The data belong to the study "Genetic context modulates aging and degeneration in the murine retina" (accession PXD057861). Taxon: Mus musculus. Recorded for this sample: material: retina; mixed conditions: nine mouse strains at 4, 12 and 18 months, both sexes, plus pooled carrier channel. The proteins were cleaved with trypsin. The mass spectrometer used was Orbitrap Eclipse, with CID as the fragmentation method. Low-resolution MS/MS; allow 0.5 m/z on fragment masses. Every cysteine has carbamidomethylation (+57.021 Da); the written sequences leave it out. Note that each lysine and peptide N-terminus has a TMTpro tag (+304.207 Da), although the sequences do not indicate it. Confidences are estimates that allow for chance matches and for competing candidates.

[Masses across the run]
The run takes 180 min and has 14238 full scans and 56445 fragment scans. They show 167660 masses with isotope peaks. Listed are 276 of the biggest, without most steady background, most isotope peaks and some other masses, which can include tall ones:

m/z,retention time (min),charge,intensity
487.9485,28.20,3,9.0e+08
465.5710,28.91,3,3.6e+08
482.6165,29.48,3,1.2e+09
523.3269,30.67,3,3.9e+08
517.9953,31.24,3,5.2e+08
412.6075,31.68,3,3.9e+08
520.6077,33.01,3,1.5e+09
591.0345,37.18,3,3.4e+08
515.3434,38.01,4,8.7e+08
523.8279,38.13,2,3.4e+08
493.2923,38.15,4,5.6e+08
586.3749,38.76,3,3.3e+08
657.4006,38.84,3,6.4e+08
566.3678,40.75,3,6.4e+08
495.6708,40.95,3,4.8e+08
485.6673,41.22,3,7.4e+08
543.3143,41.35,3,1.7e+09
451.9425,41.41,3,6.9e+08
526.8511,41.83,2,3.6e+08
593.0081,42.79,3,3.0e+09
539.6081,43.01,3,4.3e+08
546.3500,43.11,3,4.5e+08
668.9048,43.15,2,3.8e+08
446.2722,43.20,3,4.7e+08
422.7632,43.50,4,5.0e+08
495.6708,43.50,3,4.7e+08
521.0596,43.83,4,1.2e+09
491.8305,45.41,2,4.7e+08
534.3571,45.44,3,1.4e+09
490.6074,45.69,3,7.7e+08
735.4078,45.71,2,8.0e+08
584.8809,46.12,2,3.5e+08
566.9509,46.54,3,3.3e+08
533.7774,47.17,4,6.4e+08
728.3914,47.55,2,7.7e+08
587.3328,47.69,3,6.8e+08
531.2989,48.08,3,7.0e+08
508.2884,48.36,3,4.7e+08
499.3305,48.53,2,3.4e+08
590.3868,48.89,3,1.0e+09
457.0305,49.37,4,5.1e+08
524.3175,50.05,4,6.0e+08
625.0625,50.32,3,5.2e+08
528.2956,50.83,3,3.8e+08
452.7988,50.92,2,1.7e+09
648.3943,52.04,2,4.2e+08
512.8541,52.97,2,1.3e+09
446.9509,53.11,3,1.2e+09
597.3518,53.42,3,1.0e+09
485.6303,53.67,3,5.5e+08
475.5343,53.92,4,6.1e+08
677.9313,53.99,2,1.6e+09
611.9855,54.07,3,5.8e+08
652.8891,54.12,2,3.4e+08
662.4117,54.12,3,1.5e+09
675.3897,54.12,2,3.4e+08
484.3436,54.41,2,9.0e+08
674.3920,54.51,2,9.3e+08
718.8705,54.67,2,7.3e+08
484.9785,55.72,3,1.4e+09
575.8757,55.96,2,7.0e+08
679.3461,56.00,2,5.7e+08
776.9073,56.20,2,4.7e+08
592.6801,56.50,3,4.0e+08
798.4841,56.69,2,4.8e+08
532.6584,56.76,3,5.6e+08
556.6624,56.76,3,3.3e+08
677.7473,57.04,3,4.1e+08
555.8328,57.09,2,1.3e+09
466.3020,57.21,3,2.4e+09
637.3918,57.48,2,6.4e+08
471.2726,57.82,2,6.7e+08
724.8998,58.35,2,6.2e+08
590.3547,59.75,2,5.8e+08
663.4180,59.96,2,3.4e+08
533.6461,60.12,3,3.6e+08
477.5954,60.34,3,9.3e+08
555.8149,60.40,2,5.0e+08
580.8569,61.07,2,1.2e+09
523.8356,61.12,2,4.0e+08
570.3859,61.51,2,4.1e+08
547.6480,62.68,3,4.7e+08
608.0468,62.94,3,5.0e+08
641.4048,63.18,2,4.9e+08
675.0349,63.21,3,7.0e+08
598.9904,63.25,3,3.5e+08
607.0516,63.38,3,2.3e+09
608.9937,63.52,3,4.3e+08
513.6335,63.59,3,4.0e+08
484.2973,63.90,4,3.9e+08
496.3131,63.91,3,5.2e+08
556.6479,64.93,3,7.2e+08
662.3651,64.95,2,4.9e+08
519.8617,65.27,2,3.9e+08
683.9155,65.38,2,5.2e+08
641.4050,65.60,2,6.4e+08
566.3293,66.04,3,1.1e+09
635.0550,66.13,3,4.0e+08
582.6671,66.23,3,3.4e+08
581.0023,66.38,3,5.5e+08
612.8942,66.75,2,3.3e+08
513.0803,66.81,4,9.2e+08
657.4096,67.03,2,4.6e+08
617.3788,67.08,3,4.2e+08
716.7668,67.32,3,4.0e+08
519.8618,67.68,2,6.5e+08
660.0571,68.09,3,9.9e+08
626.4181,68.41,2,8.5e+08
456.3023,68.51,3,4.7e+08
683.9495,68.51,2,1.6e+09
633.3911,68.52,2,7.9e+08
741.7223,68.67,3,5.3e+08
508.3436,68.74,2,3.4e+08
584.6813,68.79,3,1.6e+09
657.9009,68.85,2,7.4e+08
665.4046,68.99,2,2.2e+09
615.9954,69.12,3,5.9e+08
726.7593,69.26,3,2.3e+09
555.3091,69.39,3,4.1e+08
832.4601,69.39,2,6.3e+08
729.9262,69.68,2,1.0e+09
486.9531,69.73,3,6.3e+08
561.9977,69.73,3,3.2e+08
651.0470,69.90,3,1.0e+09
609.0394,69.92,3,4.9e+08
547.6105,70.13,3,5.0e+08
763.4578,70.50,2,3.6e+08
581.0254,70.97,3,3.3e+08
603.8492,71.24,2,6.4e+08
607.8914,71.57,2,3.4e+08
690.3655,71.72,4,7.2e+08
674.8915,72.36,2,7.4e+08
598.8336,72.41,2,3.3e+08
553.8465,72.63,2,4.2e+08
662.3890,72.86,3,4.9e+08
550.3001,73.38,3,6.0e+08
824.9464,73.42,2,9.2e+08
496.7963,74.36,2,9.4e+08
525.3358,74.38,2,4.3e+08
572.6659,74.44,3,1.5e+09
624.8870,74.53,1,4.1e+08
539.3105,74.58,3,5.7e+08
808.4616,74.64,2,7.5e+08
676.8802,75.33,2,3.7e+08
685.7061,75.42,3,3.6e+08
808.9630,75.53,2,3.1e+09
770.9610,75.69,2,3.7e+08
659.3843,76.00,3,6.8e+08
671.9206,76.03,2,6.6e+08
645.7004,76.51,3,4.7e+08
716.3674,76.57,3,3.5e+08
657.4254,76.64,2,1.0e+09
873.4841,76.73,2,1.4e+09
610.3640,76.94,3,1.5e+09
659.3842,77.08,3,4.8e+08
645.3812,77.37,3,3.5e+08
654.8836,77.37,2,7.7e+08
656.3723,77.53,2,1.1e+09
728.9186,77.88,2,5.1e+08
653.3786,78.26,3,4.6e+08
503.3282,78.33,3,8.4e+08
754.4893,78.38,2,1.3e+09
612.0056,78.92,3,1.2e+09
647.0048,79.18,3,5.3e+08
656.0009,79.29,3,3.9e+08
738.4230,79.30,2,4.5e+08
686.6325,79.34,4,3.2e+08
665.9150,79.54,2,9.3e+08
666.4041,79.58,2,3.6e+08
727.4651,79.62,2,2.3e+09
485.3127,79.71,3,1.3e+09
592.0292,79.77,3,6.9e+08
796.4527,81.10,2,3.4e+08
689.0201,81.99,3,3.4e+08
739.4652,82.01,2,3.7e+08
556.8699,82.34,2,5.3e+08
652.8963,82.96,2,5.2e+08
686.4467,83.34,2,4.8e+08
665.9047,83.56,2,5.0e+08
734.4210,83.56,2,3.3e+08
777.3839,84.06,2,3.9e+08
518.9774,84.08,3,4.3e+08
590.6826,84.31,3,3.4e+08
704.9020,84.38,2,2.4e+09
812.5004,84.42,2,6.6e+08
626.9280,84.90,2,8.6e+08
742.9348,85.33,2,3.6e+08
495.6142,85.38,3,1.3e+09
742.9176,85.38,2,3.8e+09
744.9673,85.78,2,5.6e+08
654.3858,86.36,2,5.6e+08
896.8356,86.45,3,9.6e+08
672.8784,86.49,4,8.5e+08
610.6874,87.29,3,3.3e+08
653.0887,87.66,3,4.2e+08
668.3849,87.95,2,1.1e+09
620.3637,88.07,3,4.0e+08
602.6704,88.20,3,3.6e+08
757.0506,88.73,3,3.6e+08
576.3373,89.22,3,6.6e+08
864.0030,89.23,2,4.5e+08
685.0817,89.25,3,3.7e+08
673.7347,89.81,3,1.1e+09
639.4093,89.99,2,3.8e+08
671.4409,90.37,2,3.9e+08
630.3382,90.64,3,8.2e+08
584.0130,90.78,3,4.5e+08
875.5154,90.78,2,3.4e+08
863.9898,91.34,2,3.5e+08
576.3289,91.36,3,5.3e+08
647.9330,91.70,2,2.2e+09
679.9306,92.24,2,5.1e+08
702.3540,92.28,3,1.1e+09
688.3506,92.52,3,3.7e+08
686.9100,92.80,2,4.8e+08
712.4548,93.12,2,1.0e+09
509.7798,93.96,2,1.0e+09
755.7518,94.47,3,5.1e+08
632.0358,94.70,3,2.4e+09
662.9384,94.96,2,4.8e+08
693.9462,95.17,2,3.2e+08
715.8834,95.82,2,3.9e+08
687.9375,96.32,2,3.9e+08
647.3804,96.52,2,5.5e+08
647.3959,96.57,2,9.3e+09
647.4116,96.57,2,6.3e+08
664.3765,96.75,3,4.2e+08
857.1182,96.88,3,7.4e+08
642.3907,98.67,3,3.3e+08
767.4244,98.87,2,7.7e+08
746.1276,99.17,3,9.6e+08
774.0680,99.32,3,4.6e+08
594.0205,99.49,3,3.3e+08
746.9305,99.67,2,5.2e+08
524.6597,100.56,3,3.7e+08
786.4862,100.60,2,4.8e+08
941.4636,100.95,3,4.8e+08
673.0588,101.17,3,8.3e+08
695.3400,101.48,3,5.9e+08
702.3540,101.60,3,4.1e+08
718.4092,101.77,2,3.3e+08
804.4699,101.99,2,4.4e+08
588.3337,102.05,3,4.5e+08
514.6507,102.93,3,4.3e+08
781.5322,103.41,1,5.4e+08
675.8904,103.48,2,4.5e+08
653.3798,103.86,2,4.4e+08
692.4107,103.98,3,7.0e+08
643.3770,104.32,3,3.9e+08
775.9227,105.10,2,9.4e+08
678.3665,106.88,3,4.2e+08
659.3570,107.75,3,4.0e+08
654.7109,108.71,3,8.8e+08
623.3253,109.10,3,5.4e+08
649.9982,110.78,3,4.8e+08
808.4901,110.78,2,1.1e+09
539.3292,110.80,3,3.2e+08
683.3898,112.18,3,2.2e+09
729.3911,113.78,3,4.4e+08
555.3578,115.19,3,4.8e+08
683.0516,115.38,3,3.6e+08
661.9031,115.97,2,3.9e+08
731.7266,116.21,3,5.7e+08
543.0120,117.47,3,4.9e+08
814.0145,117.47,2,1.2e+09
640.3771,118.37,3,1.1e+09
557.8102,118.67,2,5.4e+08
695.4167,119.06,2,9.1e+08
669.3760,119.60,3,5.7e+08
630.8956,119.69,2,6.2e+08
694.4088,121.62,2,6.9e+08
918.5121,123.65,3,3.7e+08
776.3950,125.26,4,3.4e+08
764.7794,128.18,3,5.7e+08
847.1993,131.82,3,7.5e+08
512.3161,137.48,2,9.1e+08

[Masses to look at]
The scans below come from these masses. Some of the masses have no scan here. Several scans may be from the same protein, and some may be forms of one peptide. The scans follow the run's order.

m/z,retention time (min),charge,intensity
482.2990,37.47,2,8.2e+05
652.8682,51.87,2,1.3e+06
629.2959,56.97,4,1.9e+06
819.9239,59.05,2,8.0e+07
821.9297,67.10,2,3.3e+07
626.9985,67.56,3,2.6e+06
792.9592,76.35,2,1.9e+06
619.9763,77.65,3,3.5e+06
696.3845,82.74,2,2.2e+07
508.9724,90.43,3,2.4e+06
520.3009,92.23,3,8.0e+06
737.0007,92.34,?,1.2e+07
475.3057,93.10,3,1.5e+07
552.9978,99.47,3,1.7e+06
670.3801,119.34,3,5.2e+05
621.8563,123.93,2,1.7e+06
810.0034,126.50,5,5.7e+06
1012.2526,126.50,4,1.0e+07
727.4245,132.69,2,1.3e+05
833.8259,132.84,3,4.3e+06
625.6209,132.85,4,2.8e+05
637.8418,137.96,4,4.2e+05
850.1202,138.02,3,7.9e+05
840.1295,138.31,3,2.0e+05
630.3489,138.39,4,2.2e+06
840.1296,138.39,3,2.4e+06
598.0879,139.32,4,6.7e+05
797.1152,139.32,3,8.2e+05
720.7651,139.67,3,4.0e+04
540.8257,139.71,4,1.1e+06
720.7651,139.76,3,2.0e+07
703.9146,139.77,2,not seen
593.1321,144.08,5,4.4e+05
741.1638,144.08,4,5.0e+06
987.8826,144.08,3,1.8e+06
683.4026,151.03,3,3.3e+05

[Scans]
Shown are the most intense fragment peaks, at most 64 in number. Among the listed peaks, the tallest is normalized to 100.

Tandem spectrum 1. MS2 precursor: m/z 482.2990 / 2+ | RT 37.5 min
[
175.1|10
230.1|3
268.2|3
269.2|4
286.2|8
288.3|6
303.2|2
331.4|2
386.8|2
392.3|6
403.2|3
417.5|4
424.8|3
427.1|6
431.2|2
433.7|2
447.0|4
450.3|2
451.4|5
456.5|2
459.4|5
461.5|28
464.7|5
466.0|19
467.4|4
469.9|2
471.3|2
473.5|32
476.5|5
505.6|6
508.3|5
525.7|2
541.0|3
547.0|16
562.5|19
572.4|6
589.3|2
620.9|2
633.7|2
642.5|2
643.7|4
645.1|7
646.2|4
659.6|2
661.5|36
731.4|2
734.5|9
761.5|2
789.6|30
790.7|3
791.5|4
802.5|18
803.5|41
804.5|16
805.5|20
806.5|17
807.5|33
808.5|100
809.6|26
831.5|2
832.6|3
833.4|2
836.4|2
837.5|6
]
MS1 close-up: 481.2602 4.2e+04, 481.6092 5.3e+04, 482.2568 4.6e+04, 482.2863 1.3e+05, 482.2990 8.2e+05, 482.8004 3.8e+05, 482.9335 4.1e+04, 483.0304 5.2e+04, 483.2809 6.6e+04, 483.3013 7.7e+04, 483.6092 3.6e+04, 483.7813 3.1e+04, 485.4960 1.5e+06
Fragment matches: nothing assigned
Potential peptides: no confident match

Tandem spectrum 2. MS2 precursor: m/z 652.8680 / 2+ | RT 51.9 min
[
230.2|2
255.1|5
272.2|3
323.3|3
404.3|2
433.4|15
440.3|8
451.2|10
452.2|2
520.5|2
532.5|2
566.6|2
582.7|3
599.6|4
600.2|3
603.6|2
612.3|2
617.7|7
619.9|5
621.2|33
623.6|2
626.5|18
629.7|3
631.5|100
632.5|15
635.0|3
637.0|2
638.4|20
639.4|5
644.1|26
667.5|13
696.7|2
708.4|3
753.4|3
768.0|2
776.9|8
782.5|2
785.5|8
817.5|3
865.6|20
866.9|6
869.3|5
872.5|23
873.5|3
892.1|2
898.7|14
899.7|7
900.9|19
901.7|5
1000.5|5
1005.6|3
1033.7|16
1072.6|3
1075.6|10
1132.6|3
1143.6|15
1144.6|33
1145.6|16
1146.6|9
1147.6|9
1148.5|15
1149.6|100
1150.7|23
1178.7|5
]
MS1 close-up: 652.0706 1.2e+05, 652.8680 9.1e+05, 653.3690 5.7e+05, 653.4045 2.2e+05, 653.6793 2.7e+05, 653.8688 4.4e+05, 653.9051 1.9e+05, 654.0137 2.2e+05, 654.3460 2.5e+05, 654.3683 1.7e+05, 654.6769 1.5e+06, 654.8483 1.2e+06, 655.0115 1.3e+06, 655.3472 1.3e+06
Fragment matches: [(272.2, "y(2)"), (433.4, "b(1)"), (440.3, "y(4)"), (520.5, "b(2)"), (638.4, "y(6)"), (644.1, "precursor-H2O 2+"), (667.5, "b(3)"), (785.5, "y(7)"), (865.6, "b(5)"), (872.5, "y(8)"), (873.5, "y(8) 13C"), (1005.6, "a(7)"), (1033.7, "b(7)")]
Potential peptides: {"QSFPTPAPR": 0.98}

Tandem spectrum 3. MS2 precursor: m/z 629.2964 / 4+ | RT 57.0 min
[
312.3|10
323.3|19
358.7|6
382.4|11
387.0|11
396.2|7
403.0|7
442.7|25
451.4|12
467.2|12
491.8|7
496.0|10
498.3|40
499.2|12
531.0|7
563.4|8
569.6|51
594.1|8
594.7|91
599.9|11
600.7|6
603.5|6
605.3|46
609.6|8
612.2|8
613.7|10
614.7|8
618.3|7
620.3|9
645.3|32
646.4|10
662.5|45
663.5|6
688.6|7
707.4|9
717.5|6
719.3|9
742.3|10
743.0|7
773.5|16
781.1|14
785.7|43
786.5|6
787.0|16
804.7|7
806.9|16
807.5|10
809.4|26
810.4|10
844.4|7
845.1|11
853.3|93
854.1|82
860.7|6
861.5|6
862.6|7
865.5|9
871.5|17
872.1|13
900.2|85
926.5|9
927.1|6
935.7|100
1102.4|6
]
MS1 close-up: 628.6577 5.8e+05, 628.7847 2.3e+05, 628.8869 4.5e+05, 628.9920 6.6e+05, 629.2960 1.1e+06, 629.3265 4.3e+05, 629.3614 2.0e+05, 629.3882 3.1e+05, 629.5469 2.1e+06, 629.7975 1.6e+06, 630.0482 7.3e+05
Fragment matches: [(312.3, "y(2)"), (323.3, "y(5) 2+"), (358.7, "y(6) 2+"), (498.3, "y(4)"), (499.2, "y(4) 13C"), (569.6, "y(14) 3+"), (605.3, "b(3)"), (645.3, "y(5)"), (646.4, "y(5) 13C"), (662.5, "b(4)"), (663.5, "b(4) 13C"), (742.3, "b(10) 2+"), (773.5, "y(7)"), (806.9, "b(11) 2+"), (809.4, "b(5)"), (810.4, "b(5) 13C"), (844.4, "y(14)-H2O 2+"), (853.3, "y(14) 2+"), (871.5, "b(12) 2+"), (900.2, "b(13) 2+"), (926.5, "b(14)-H2O 2+"), (935.7, "b(14) 2+")]
Potential peptides: {"NAN(deam)GFPYREEEEGAFGEHR": 0.70, "N(deam)ANGFPYREEEEGAFGEHR": 0.25}
The doubt is over which residue is modified.

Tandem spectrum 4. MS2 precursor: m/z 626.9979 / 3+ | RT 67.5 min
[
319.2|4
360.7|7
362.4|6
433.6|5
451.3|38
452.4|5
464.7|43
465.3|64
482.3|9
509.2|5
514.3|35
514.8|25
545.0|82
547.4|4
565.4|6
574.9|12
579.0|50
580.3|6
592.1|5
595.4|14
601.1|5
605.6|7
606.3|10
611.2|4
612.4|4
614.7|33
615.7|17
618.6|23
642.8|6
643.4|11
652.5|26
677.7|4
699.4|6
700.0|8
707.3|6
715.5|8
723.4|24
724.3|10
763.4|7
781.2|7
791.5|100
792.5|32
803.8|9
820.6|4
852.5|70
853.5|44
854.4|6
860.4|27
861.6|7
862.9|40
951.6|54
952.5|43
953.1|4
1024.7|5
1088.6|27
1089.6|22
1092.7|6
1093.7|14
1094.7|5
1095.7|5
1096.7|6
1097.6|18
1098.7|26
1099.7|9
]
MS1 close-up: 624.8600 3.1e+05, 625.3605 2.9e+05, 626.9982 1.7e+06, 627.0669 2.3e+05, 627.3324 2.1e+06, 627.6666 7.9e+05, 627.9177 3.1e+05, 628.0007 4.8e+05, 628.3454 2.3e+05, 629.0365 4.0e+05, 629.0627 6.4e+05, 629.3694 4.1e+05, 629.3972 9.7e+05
Fragment matches: [(319.2, "y(3)"), (464.7, "b(6) 2+"), (482.3, "y(4)"), (514.3, "b(7) 2+"), (545.0, "y(10) 2+"), (579.0, "b(8) 2+"), (580.3, "y(11) 2+"), (595.4, "y(5)"), (614.7, "b(9) 2+"), (642.8, "b(10) 2+"), (652.5, "y(6)"), (699.4, "b(11) 2+"), (723.4, "y(7)"), (724.3, "y(7) 13C"), (791.5, "b(5)"), (792.5, "b(5) 13C"), (852.5, "y(8)"), (853.5, "y(8) 13C"), (951.6, "y(9)"), (1088.6, "y(10)"), (1089.6, "y(10) 13C")]
Potential peptides: {"GFNPAHVEAGLYGSR": 0.99}

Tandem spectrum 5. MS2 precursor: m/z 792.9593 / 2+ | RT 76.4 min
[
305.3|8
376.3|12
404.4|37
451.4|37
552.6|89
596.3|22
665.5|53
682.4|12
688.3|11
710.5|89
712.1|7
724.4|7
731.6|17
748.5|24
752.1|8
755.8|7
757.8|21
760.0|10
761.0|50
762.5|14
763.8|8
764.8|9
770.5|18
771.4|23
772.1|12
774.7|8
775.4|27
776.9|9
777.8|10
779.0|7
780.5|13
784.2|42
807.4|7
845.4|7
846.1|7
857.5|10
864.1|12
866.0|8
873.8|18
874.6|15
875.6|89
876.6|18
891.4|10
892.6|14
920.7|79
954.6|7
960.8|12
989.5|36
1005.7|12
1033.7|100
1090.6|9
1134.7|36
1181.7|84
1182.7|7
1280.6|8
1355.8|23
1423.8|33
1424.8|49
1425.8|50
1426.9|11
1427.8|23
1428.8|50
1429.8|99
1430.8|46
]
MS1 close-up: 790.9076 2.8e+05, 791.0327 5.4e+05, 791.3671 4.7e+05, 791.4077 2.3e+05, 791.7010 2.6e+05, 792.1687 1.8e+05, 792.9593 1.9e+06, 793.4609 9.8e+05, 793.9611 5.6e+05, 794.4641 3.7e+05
Fragment matches: [(451.4, "y(1)"), (552.6, "y(2)"), (596.3, "b(2)"), (665.5, "y(3)"), (682.4, "a(3)"), (710.5, "b(3)"), (784.2, "precursor-H2O 2+"), (807.4, "b(4)"), (875.6, "y(5)"), (876.6, "y(5) 13C"), (920.7, "b(5)"), (989.5, "y(6)"), (1005.7, "a(6)"), (1033.7, "b(6)"), (1134.7, "b(7)")]
Potential peptides: {"MCNPIITK": 0.99}

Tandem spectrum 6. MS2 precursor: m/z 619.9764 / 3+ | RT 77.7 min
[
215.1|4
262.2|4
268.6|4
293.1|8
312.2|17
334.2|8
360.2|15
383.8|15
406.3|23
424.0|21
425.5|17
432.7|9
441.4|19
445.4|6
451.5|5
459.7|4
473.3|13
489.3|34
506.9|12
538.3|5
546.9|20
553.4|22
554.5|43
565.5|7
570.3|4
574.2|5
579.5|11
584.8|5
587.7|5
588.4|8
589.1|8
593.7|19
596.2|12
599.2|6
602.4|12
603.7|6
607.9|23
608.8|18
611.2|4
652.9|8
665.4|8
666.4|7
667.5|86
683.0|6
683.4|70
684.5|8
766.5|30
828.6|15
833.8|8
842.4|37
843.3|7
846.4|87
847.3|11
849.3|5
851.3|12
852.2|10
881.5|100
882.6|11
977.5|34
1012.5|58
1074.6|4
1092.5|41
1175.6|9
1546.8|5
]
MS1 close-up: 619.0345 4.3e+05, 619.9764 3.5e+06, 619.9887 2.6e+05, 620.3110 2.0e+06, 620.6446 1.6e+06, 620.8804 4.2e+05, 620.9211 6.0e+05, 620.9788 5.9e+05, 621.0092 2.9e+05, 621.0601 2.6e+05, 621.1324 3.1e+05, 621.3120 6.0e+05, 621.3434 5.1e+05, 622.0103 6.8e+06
Fragment matches: [(312.2, "y(2)"), (383.8, "b(4) 2+"), (406.3, "b(1)"), (424.0, "y(6) 2+"), (441.4, "b(5) 2+"), (489.3, "y(7) 2+"), (506.9, "b(6) 2+"), (546.9, "y(8) 2+"), (553.4, "b(2)"), (554.5, "y(4)"), (579.5, "b(7)-H2O 2+"), (588.4, "b(7) 2+"), (596.2, "y(9) 2+"), (652.9, "b(8) 2+"), (665.4, "y(5)-H2O"), (667.5, "b(3)"), (683.4, "y(5)"), (684.5, "y(5) 13C"), (766.5, "b(4)"), (842.4, "b(11) 2+"), (846.4, "y(6)"), (847.3, "y(6) 13C"), (881.5, "b(5)"), (882.6, "b(5) 13C"), (977.5, "y(7)"), (1012.5, "b(6)"), (1074.6, "y(8)-H2O"), (1092.5, "y(8)"), (1175.6, "b(7)"), (1546.8, "b(10)")]
Potential peptides: {"TFNVDMYEEIHR": 0.99}

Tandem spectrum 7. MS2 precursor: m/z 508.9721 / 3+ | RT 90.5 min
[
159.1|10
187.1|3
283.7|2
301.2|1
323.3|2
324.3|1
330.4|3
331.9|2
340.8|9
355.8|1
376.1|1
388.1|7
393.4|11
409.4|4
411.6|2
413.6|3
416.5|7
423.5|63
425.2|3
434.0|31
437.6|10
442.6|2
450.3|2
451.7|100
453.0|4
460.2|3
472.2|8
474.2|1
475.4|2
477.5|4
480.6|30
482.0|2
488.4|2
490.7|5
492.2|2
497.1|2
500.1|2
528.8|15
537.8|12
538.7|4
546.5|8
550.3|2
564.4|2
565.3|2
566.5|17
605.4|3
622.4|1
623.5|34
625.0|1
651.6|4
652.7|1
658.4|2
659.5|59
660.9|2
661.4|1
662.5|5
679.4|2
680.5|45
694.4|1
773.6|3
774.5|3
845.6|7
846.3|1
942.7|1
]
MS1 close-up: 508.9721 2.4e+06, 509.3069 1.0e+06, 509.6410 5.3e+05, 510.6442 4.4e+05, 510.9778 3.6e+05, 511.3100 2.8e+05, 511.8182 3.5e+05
Fragment matches: [(159.1, "W immonium"), (330.4, "b(4) 2+"), (340.8, "y(4) 2+"), (423.5, "b(5) 2+"), (434.0, "y(5) 2+"), (451.7, "b(6) 2+"), (480.6, "b(7) 2+"), (528.8, "b(8)-H2O 2+"), (537.8, "b(8) 2+"), (546.5, "b(3)"), (566.5, "y(2)"), (605.4, "y(3)-H2O"), (623.5, "y(3)"), (659.5, "b(4)"), (662.5, "y(4)-H2O"), (680.5, "y(4)"), (845.6, "b(5)")]
Potential peptides: {"GIALWGGDK": 0.99}

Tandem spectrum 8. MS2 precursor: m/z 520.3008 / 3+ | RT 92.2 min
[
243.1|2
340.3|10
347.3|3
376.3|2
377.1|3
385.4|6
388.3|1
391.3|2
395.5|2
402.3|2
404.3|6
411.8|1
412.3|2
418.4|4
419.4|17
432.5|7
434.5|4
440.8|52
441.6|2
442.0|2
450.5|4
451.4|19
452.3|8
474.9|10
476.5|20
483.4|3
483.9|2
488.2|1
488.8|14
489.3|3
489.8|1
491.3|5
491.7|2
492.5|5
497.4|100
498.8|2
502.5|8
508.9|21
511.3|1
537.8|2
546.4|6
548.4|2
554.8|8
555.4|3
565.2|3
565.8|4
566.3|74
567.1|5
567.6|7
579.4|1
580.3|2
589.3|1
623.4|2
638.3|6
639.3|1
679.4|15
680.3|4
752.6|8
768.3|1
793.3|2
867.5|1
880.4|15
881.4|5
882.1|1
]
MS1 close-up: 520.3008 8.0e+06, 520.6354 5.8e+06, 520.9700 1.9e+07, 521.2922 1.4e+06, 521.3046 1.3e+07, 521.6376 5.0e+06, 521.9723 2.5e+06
Fragment matches: [(340.3, "y(3) 2+"), (404.3, "y(4) 2+"), (440.8, "b(4) 2+"), (451.4, "y(1)"), (488.8, "b(5)-H2O 2+ or b(5)-NH3 2+"), (497.4, "b(5) 2+"), (548.4, "y(2)-H2O"), (566.3, "y(2)"), (638.3, "b(2)"), (639.3, "b(2) 13C"), (679.4, "y(3)"), (680.3, "y(3) 13C"), (752.6, "b(3)"), (880.4, "b(4)"), (881.4, "b(4) 13C")]
Potential peptides: {"FWNQLDK": 0.99}

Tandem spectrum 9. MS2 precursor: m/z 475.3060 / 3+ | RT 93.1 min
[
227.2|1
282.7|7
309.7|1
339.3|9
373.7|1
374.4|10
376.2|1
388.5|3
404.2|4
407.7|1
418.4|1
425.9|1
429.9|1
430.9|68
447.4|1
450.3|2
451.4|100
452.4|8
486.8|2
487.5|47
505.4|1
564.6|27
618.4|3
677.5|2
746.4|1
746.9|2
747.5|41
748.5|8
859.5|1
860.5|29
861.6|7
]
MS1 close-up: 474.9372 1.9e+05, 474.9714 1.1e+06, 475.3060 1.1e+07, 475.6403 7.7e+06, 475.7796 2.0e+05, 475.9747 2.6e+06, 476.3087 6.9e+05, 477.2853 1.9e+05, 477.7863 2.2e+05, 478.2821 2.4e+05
Fragment matches: [(282.7, "y(2) 2+"), (339.3, "y(3) 2+"), (374.4, "b(4) 2+"), (404.2, "y(4) 2+"), (430.9, "b(5) 2+"), (451.4, "y(1)"), (452.4, "y(1) 13C"), (487.5, "b(6) 2+"), (564.6, "y(2)"), (618.4, "b(3)"), (677.5, "y(3)"), (747.5, "b(4)"), (748.5, "b(4) 13C"), (860.5, "b(5)"), (861.6, "b(5) 13C")]
Potential peptides: {"EALELLK": 0.80}

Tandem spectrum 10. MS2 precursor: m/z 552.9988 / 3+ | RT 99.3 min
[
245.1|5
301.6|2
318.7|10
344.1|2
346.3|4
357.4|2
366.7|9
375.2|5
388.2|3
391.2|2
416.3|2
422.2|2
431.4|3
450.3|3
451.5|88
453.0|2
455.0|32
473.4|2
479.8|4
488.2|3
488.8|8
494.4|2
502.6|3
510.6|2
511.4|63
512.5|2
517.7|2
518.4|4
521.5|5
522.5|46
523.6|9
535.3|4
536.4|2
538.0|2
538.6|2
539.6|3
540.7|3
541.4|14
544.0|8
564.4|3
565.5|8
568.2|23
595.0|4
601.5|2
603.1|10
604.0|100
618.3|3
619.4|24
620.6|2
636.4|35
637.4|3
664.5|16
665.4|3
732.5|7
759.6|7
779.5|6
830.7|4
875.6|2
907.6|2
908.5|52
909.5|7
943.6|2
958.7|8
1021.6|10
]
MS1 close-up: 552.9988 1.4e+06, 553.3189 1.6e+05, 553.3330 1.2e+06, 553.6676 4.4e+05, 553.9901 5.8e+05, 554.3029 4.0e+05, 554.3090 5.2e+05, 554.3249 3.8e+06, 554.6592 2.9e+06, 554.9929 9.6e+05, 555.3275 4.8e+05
Fragment matches: [(318.7, "y(3) 2+"), (451.5, "y(1)"), (455.0, "b(5) 2+"), (511.4, "b(6) 2+"), (522.5, "y(2)"), (523.6, "y(2) 13C"), (565.5, "b(2)"), (568.2, "b(7) 2+"), (619.4, "y(3)-NH3"), (620.6, "y(3)-NH3 13C"), (636.4, "y(3)"), (637.4, "y(3) 13C"), (664.5, "b(3)"), (665.4, "b(3) 13C"), (732.5, "y(4)-NH3"), (779.5, "b(4)"), (908.5, "b(5)"), (909.5, "b(5) 13C"), (1021.6, "b(6)")]
Potential peptides: {"FIVDELNAK": 0.99}

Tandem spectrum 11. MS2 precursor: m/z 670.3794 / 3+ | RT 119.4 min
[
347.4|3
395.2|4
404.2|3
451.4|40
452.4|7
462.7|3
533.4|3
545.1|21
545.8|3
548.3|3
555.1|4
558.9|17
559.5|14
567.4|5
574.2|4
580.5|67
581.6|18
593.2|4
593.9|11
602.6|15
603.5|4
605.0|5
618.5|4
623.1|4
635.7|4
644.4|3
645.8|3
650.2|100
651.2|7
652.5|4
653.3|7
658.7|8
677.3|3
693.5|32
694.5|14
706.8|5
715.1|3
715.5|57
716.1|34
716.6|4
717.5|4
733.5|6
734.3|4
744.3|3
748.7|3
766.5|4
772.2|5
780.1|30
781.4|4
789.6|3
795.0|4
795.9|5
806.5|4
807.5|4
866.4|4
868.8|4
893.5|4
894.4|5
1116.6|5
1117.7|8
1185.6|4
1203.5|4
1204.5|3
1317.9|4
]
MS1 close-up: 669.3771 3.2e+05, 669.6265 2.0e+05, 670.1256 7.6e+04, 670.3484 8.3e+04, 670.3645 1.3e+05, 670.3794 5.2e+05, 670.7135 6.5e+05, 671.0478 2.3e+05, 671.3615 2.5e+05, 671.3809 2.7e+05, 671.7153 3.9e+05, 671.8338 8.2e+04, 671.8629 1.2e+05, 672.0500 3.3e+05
Fragment matches: [(451.4, "y(1)"), (452.4, "y(1) 13C"), (558.9, "b(7) 2+"), (580.5, "y(2)"), (581.6, "y(2) 13C"), (602.6, "b(8) 2+ or y(8)-NH3 2+"), (650.2, "b(9)-H2O 2+"), (693.5, "y(3)"), (694.5, "y(3) 13C"), (715.5, "b(10) 2+"), (780.1, "b(11) 2+"), (806.5, "y(4)"), (893.5, "y(5)"), (1116.6, "b(7)"), (1203.5, "b(8)"), (1204.5, "b(8) 13C")]
Potential peptides: {"D(-h2o)ICNDVLSLLEK": 0.45, "DICND(-h2o)VLSLLEK": 0.40}
The doubt is over which residue is modified.

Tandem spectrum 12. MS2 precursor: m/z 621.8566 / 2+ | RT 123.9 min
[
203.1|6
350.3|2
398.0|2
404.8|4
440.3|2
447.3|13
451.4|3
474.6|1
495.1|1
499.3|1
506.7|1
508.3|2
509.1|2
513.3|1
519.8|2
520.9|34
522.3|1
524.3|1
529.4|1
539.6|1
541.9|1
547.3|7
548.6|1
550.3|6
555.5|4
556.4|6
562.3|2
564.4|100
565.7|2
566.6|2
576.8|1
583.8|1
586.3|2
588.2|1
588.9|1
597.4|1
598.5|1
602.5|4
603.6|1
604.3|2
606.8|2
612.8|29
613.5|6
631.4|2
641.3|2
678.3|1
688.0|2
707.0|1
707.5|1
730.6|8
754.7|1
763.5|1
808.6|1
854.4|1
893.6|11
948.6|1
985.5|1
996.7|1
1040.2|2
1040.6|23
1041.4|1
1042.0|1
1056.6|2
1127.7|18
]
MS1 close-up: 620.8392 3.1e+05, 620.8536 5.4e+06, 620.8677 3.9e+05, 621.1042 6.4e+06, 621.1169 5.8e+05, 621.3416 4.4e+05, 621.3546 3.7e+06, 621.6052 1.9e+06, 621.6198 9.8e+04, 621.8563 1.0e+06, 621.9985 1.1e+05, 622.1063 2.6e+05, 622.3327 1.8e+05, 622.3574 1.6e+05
Fragment matches: [(203.1, "y(2)"), (350.3, "y(3)"), (602.5, "b(3)"), (603.6, "b(3) 13C"), (612.8, "precursor-H2O 2+"), (730.6, "b(4)"), (893.6, "b(5)"), (1040.6, "b(6)"), (1127.7, "b(7)")]
Potential peptides: {"ALIQYFSP": 0.99}

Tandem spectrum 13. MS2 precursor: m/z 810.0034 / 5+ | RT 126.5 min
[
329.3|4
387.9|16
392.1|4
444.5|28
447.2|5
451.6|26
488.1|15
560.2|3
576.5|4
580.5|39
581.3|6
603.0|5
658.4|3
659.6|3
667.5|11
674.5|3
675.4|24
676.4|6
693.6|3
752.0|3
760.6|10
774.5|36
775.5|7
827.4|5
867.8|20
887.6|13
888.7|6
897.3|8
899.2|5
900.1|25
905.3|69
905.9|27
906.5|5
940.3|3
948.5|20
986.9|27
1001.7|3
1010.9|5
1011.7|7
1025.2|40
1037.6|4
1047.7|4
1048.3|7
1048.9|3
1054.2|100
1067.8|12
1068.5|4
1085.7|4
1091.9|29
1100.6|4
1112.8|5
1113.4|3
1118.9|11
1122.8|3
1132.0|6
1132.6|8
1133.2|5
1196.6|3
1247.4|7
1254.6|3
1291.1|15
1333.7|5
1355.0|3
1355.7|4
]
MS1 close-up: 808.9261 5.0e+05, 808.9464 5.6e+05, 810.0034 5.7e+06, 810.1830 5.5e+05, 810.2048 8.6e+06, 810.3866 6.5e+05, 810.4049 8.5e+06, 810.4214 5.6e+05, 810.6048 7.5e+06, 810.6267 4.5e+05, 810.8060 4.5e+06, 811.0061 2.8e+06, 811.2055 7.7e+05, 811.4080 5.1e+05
Fragment matches: [(387.9, "b(5) 2+"), (444.5, "b(6) 2+"), (451.6, "y(1)"), (488.1, "b(7) 2+"), (576.5, "b(3)"), (580.5, "y(2)"), (581.3, "y(2) 13C"), (667.5, "b(10) 2+"), (675.4, "b(4)"), (676.4, "b(4) 13C"), (693.6, "y(3)"), (760.6, "y(10) 2+"), (774.5, "b(5)"), (775.5, "b(5) 13C"), (887.6, "b(6)"), (888.7, "b(6) 13C"), (897.3, "y(12) 2+"), (905.3, "y(20) 3+"), (948.5, "y(21) 3+"), (986.9, "y(22) 3+"), (1025.2, "y(23) 3+"), (1054.2, "b(17) 2+ or y(24) 3+"), (1091.9, "y(25) 3+"), (1333.7, "b(10)")]
Potential peptides: {"SPSVVISDDEPGYDLDLFCIPNHYAEDLEK": 0.90}

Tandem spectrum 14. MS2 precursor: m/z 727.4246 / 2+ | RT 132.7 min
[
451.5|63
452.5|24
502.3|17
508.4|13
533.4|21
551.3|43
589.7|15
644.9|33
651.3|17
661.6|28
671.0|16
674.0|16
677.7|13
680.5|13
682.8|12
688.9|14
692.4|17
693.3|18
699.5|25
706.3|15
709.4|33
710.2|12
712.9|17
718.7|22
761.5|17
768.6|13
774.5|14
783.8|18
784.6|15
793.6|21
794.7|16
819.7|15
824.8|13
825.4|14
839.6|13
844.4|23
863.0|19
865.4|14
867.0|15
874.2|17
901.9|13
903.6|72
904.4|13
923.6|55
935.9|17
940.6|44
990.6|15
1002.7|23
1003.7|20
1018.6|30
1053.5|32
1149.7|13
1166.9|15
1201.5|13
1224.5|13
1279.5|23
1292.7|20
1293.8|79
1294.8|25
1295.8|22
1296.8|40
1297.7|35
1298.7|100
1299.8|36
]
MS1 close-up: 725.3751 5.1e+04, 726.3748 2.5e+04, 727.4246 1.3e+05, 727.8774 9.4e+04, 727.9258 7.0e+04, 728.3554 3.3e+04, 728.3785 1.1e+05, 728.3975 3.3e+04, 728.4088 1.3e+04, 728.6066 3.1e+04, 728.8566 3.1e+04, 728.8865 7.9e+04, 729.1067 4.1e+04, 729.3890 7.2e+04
Fragment matches: [(533.4, "b(2)-H2O"), (551.3, "b(2)"), (661.6, "y(5)"), (680.5, "b(3)"), (718.7, "precursor-H2O 2+"), (774.5, "y(6)"), (793.6, "b(4)"), (903.6, "y(7)"), (940.6, "b(5)"), (1018.6, "y(8)"), (1053.5, "b(6)")]
Potential peptides: {"MDELFILIR": 0.99}

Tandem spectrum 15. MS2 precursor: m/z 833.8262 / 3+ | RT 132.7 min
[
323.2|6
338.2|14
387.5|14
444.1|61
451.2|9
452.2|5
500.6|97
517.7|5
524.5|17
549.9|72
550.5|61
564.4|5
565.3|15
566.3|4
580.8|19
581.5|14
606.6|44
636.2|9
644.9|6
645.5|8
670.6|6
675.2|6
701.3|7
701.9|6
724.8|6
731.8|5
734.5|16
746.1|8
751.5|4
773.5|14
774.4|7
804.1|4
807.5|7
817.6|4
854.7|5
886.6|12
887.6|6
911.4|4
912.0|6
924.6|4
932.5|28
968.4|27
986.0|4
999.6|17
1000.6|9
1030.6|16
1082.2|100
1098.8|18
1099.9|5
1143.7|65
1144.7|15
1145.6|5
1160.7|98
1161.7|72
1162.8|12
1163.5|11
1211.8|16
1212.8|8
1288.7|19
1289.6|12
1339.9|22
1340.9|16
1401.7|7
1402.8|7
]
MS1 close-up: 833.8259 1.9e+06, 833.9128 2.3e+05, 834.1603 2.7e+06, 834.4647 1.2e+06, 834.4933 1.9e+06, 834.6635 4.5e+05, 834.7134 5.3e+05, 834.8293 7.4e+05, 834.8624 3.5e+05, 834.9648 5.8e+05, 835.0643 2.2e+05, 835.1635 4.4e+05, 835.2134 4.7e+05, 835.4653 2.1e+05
Fragment matches: [(338.2, "y(2)"), (444.1, "b(5) 2+"), (451.2, "y(3)"), (500.6, "b(6) 2+"), (549.9, "b(7) 2+"), (565.3, "y(4)"), (566.3, "y(4) 13C"), (580.8, "y(9) 2+"), (606.6, "b(8) 2+"), (644.9, "y(10) 2+"), (670.6, "b(9) 2+"), (701.3, "y(11) 2+"), (773.5, "b(4)"), (774.4, "b(4) 13C"), (807.5, "y(13) 2+"), (886.6, "b(5)"), (887.6, "b(5) 13C"), (968.4, "b(14) 2+"), (999.6, "b(6)"), (1000.6, "b(6) 13C"), (1098.8, "b(7)"), (1099.9, "b(7) 13C"), (1160.7, "y(9)"), (1161.7, "y(9) 13C"), (1211.8, "b(8)"), (1212.8, "b(8) 13C"), (1288.7, "y(10)"), (1289.6, "y(10) 13C"), (1339.9, "b(9)"), (1340.9, "b(9) 13C"), (1401.7, "y(11)"), (1402.8, "y(11) 13C")]
Potential peptides: {"VLQQLLVLQPEQQLNIYR": 0.99}

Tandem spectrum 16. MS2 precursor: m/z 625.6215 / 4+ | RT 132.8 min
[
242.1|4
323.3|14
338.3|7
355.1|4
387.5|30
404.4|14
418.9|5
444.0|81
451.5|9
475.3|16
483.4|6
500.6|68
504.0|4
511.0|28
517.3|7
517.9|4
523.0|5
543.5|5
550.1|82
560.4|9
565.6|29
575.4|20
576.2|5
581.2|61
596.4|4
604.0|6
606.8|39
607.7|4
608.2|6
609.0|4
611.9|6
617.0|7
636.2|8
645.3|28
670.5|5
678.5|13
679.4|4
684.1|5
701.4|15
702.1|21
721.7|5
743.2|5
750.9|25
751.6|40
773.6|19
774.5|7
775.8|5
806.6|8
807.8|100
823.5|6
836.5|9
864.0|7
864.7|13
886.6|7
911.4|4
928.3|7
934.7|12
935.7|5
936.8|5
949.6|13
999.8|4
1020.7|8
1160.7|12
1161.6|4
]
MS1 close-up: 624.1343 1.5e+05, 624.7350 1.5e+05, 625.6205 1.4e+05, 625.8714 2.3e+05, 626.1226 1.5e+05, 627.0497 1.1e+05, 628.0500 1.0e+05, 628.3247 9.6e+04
Same neutral mass as scan 15, in a different charge state and at about the same time. Shared peaks include scan 15's b(8) 2+, b(9) 2+, y(2), y(3), y(9), y(9) 2+, y(11) 2+ and y(13) 2+.
Fragment matches: [(323.3, "b(3) 2+"), (338.3, "y(2)"), (387.5, "b(4) 2+"), (404.4, "b(1)"), (444.0, "b(5) 2+"), (451.5, "y(3)"), (500.6, "b(6) 2+"), (550.1, "b(7) 2+"), (581.2, "y(9) 2+"), (606.8, "b(8) 2+"), (670.5, "b(9) 2+"), (678.5, "y(5)"), (679.4, "y(5) 13C"), (701.4, "y(11) 2+"), (750.9, "y(12) 2+"), (773.6, "b(4)"), (806.6, "y(6)"), (807.8, "y(13) 2+"), (864.0, "y(14) 2+"), (886.6, "b(5)"), (928.3, "y(15) 2+"), (934.7, "y(7)"), (935.7, "y(7) 13C"), (999.8, "b(6)"), (1160.7, "y(9)"), (1161.6, "y(9) 13C")]
Potential peptides: {"VLQQLLVLQPEQQLNIYR": 0.99}

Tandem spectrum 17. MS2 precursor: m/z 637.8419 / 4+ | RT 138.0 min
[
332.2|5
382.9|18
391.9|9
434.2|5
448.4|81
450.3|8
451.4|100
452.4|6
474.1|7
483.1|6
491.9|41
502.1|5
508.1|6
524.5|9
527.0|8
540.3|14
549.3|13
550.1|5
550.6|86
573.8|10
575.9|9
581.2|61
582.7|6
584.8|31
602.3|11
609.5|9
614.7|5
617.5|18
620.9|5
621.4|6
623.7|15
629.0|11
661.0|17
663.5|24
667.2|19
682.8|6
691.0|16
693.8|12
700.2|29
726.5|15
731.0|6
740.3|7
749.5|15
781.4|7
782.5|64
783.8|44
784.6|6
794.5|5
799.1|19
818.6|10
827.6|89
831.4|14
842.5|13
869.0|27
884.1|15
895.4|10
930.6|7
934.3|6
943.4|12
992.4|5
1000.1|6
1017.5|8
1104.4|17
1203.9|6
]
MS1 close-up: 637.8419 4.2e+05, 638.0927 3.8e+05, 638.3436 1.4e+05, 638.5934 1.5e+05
Fragment matches: [(448.4, "b(6) 2+"), (451.4, "y(1)"), (452.4, "y(1) 13C"), (491.9, "b(7) 2+"), (550.6, "y(2)"), (575.9, "b(9)-H2O 2+ or y(8) 2+"), (584.8, "b(9) 2+"), (617.5, "b(4)-H2O"), (663.5, "y(3)"), (691.0, "y(10) 2+ or b(11)-H2O 2+"), (700.2, "b(11) 2+"), (726.5, "y(11) 2+"), (749.5, "b(12) 2+"), (782.5, "b(5)"), (783.8, "y(12) 2+"), (794.5, "y(4)"), (799.1, "b(13) 2+"), (818.6, "y(13)-H2O 2+"), (827.6, "y(13) 2+"), (842.5, "b(14) 2+"), (869.0, "b(15)-H2O 2+"), (884.1, "y(14) 2+"), (895.4, "b(6)"), (943.4, "b(16) 2+"), (1000.1, "b(17) 2+")]
Potential peptides: {"DGGTFISDADDVVSAMIVK": 0.99}

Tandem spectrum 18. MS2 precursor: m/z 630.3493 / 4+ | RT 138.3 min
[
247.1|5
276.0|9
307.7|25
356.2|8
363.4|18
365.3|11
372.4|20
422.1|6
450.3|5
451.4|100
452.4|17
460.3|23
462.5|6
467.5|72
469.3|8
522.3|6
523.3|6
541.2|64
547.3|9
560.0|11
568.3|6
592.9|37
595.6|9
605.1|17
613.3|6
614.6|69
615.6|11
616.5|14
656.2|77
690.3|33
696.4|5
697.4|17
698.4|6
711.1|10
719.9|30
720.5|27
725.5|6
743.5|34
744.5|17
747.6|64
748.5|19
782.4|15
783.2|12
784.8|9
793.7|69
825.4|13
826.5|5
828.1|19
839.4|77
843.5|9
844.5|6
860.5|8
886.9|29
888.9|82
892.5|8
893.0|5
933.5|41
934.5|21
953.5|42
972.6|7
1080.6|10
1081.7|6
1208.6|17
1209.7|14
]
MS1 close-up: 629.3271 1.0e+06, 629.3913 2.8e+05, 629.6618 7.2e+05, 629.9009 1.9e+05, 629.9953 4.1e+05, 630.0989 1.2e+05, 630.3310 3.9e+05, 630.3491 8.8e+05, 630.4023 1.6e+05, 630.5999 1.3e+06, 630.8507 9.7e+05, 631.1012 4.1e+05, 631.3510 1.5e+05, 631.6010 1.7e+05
Fragment matches: [(307.7, "y(2) 2+"), (372.4, "y(3) 2+"), (422.1, "y(4) 2+"), (451.4, "y(1)"), (452.4, "y(1) 13C"), (467.5, "b(5) 2+"), (547.3, "b(2)"), (605.1, "b(7) 2+"), (614.6, "y(2)"), (615.6, "y(2) 13C"), (616.5, "b(3)-H2O"), (656.2, "y(8) 2+"), (711.1, "y(9)-H2O 2+"), (719.9, "y(9) 2+"), (725.5, "y(3)-H2O"), (743.5, "y(3)"), (744.5, "y(3) 13C"), (747.6, "b(4)"), (748.5, "b(4) 13C"), (782.4, "b(10) 2+"), (793.7, "y(10) 2+"), (839.4, "b(11) 2+"), (886.9, "y(11) 2+"), (888.9, "b(12) 2+"), (933.5, "b(5)"), (934.5, "b(5) 13C"), (953.5, "b(13) 2+"), (1080.6, "b(6)"), (1081.7, "b(6) 13C"), (1208.6, "b(7)"), (1209.7, "b(7) 13C")]
Potential peptides: {"EISLWFQPEELVEYK": 0.99}

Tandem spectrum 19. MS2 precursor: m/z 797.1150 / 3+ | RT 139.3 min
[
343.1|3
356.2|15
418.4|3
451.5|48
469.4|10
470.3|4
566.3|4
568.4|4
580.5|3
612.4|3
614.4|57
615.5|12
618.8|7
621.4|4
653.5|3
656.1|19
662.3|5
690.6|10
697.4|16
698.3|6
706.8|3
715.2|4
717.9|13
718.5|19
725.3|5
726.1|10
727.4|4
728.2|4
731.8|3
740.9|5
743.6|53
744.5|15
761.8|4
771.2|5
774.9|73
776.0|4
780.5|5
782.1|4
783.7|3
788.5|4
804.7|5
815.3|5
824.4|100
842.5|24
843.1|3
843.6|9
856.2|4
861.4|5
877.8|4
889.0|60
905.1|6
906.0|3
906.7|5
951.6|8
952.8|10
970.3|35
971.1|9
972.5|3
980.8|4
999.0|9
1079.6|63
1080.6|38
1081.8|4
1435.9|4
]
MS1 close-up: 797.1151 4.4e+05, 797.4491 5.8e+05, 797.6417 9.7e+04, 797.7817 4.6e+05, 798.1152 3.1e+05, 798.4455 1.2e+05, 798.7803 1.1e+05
Against scan 18, the neutral mass is about 129.04 Da lighter. Shared peaks include that scan's y(1), y(2), y(3) and y(8) 2+. Shifted by that mass, divided by the ion's charge: that scan's b(2) to 418.4 (b(1) here), b(5) to 804.7 (b(4) here), b(6) to 951.6 (b(5) here), b(7) to 1079.6 (b(6) here), b(10) 2+ to 717.9 (b(9) 2+ here).
Fragment matches: [(418.4, "b(1)"), (451.5, "y(1)"), (614.4, "y(2)"), (615.5, "y(2) 13C"), (653.5, "b(8) 2+"), (656.1, "y(8) 2+"), (717.9, "b(9) 2+"), (743.6, "y(3)"), (744.5, "y(3) 13C"), (774.9, "b(10) 2+"), (804.7, "b(4)"), (824.4, "b(11) 2+"), (842.5, "y(4)"), (889.0, "b(12) 2+"), (951.6, "b(5)"), (970.3, "b(13) 2+"), (1079.6, "b(6)"), (1080.6, "b(6) 13C")]
Potential peptides: {"ISLWFQPEELVEYK": 0.99}

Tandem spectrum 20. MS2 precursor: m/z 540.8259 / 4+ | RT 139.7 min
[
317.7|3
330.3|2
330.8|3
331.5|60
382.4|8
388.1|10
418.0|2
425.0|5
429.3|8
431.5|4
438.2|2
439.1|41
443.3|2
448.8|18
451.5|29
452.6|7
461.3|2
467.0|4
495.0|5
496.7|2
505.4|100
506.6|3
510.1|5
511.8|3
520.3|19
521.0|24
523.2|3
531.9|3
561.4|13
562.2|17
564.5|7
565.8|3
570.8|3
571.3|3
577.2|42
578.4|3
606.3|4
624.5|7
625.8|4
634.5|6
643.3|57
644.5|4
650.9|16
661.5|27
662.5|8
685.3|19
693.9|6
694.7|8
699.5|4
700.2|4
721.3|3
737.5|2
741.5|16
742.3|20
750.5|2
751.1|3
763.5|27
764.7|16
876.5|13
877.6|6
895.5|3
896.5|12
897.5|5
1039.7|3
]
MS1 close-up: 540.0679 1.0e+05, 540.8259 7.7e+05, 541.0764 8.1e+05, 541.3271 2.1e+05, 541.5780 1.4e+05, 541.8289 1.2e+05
Fragment matches: [(331.5, "y(3) 2+"), (388.1, "y(4) 2+"), (451.5, "y(1)"), (452.6, "y(1) 13C"), (505.4, "b(2)"), (520.3, "b(6) 2+"), (561.4, "y(7) 2+"), (564.5, "y(2)"), (577.2, "b(7) 2+"), (606.3, "a(3)"), (643.3, "y(8) 2+"), (644.5, "y(3)-NH3"), (650.9, "b(8) 2+"), (661.5, "y(3)"), (662.5, "y(3) 13C"), (699.5, "y(9) 2+"), (741.5, "b(10)-H2O 2+"), (750.5, "b(10) 2+"), (763.5, "b(4)"), (764.7, "b(4) 13C"), (876.5, "b(5)"), (877.6, "b(5) 13C"), (1039.7, "b(6)")]
Potential peptides: {"SLEEIYLFSLPIK": 0.99}

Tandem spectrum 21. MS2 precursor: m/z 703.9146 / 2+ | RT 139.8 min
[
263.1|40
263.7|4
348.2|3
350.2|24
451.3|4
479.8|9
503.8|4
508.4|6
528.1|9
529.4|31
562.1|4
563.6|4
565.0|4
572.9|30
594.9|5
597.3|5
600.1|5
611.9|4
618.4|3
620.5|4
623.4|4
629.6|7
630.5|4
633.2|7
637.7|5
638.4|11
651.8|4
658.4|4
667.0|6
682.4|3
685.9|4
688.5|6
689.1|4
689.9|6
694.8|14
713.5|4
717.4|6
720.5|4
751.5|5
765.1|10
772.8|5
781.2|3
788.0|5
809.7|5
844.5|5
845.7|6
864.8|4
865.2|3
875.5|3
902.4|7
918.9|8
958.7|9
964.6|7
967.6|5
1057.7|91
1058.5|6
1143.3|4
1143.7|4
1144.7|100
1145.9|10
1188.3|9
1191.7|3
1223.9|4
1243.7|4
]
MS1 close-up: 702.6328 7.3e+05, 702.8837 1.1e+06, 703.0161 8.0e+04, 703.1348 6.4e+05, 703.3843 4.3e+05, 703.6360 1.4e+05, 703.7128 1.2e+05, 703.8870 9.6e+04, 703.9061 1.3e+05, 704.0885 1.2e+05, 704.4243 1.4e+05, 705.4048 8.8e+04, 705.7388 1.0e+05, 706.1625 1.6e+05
Fragment matches: [(263.1, "y(2)"), (348.2, "a(1)"), (350.2, "y(3)"), (618.4, "b(3)"), (694.8, "precursor-H2O 2+"), (717.4, "b(4)"), (845.7, "b(5)"), (958.7, "b(6)"), (1057.7, "b(7)"), (1144.7, "b(8)"), (1145.9, "b(8) 13C"), (1223.9, "b(9)-H2O")]
Potential peptides: {"AELVQLVSPF": 0.99}

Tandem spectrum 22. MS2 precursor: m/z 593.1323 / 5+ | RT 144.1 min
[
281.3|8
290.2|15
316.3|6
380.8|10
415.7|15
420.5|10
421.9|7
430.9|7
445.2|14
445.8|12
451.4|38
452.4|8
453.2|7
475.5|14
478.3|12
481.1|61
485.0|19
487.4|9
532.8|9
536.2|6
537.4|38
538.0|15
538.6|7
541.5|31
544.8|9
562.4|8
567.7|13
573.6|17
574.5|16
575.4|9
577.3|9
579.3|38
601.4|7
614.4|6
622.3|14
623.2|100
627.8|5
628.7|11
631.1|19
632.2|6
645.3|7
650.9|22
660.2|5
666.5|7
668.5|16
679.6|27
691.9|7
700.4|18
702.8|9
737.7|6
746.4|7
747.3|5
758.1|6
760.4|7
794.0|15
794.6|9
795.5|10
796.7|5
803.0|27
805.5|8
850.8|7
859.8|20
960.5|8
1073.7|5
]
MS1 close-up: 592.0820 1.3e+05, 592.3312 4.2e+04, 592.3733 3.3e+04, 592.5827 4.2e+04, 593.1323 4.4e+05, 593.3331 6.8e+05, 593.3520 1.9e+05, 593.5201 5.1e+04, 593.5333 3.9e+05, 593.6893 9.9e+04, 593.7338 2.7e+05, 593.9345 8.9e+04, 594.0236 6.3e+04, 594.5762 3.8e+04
Fragment matches: [(290.2, "y(2) 2+"), (420.5, "y(4) 2+"), (451.4, "y(1)"), (452.4, "y(1) 13C"), (475.5, "b(2)"), (481.1, "b(7) 2+"), (485.0, "y(5) 2+"), (537.4, "b(8) 2+"), (541.5, "y(6) 2+"), (562.4, "y(2)-NH3"), (579.3, "y(2)"), (623.2, "y(7) 2+"), (679.6, "y(8) 2+"), (746.4, "b(12) 2+"), (760.4, "b(5)"), (803.0, "b(13) 2+"), (859.8, "b(14) 2+"), (960.5, "b(7)"), (1073.7, "b(8)")]
Potential peptides: {"AVVGEEALTSDDLLYLEFLQK": 0.99}

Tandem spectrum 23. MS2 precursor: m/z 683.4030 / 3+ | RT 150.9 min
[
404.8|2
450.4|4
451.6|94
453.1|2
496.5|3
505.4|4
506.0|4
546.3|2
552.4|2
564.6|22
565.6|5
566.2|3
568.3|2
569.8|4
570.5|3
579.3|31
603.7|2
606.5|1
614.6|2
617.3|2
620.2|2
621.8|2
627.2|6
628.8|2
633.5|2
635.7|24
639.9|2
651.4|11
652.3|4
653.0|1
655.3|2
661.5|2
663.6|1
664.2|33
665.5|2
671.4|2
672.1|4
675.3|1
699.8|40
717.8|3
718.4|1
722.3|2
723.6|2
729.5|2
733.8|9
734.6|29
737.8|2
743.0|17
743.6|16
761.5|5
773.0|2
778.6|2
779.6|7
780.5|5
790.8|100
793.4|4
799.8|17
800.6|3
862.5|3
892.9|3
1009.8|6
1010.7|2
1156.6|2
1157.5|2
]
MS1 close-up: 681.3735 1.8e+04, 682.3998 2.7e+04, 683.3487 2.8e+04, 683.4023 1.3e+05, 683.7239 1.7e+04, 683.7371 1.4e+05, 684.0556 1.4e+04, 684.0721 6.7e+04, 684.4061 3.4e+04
Fragment matches: [(451.6, "y(1)"), (564.6, "y(2)"), (565.6, "y(2) 13C"), (579.3, "b(7) 2+"), (633.5, "y(3)-H2O"), (635.7, "b(8) 2+"), (651.4, "y(3) or y(9) 2+"), (664.2, "b(9) 2+"), (699.8, "b(10) 2+"), (743.0, "b(11) 2+"), (779.6, "y(5)"), (790.8, "b(12)-H2O 2+"), (799.8, "b(12) 2+"), (862.5, "b(5)"), (892.9, "y(6)"), (1009.8, "b(6)"), (1010.7, "b(6) 13C")]
Potential peptides: {"SEIIDFFLGASLK": 0.99}

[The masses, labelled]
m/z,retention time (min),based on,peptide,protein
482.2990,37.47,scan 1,unknown,-
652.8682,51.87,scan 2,QSFPTPAPR,Map6
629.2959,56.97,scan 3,NAN(deam)GFPYREEEEGAFGEHR (site uncertain),Map2
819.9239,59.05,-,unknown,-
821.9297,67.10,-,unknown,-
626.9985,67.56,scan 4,GFNPAHVEAGLYGSR,Selenbp1 (or a close relative)
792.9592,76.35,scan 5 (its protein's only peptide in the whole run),MCNPIITK,Hspa1l (rests on one peptide)
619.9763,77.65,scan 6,TFNVDMYEEIHR,Gps1
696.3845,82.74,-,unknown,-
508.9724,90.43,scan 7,GIALWGGDK,Eif3b
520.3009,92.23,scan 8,FWNQLDK,Map6
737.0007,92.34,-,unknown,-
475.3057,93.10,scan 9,EALELLK (uncertain),"Eno1 (or a close relative), if the peptide is right"
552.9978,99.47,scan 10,FIVDELNAK,Napb
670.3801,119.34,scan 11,D(-h2o)ICNDVLSLLEK (site uncertain),Ywhaz
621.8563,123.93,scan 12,ALIQYFSP,Gps1
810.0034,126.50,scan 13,SPSVVISDDEPGYDLDLFCIPNHYAEDLEK,Hprt1
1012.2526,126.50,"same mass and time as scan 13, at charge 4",SPSVVISDDEPGYDLDLFCIPNHYAEDLEK,Hprt1
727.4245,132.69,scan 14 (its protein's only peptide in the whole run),MDELFILIR,Mif4gd (rests on one peptide)
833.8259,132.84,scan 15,VLQQLLVLQPEQQLNIYR,Cds1
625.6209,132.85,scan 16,VLQQLLVLQPEQQLNIYR,Cds1
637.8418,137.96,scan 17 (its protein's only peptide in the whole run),DGGTFISDADDVVSAMIVK,Iws1 (rests on one peptide)
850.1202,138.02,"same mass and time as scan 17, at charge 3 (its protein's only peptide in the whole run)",DGGTFISDADDVVSAMIVK,Iws1 (rests on one peptide)
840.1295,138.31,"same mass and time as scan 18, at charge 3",EISLWFQPEELVEYK,Nme1
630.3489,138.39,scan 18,EISLWFQPEELVEYK,Nme1
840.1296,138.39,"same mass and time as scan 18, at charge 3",EISLWFQPEELVEYK,Nme1
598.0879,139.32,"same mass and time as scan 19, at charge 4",ISLWFQPEELVEYK,Nme1
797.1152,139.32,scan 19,ISLWFQPEELVEYK,Nme1
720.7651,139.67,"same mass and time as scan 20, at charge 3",SLEEIYLFSLPIK,Rps2
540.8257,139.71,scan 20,SLEEIYLFSLPIK,Rps2
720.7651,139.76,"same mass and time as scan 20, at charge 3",SLEEIYLFSLPIK,Rps2
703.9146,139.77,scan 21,AELVQLVSPF,Sin3a
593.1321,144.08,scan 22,AVVGEEALTSDDLLYLEFLQK,Atp6v1b2
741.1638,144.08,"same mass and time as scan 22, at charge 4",AVVGEEALTSDDLLYLEFLQK,Atp6v1b2
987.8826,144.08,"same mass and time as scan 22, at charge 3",AVVGEEALTSDDLLYLEFLQK,Atp6v1b2
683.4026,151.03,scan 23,SEIIDFFLGASLK,Rps2

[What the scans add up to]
- Scans 2 and 8: 2 peptides of Microtubule-associated protein 6 (Map6, Q7TSJ2). These scans cover residues 15-21 and 708-716 of its 906 residues.
- Scans 6 and 12: 2 peptides of COP9 signalosome complex subunit 1 (Gps1, Q99LD4). These scans cover residues 69-80 and 353-360 of its 471 residues.
- Scans 18 and 19: 2 peptides of Nucleoside diphosphate kinase A (Nme1, P15532). These scans cover residues 129-143 of its 152 residues.
- Scans 20 and 23: 2 peptides of Small ribosomal subunit protein uS5 (Rps2, P25444). These scans cover residues 77-89 and 91-103 of its 293 residues.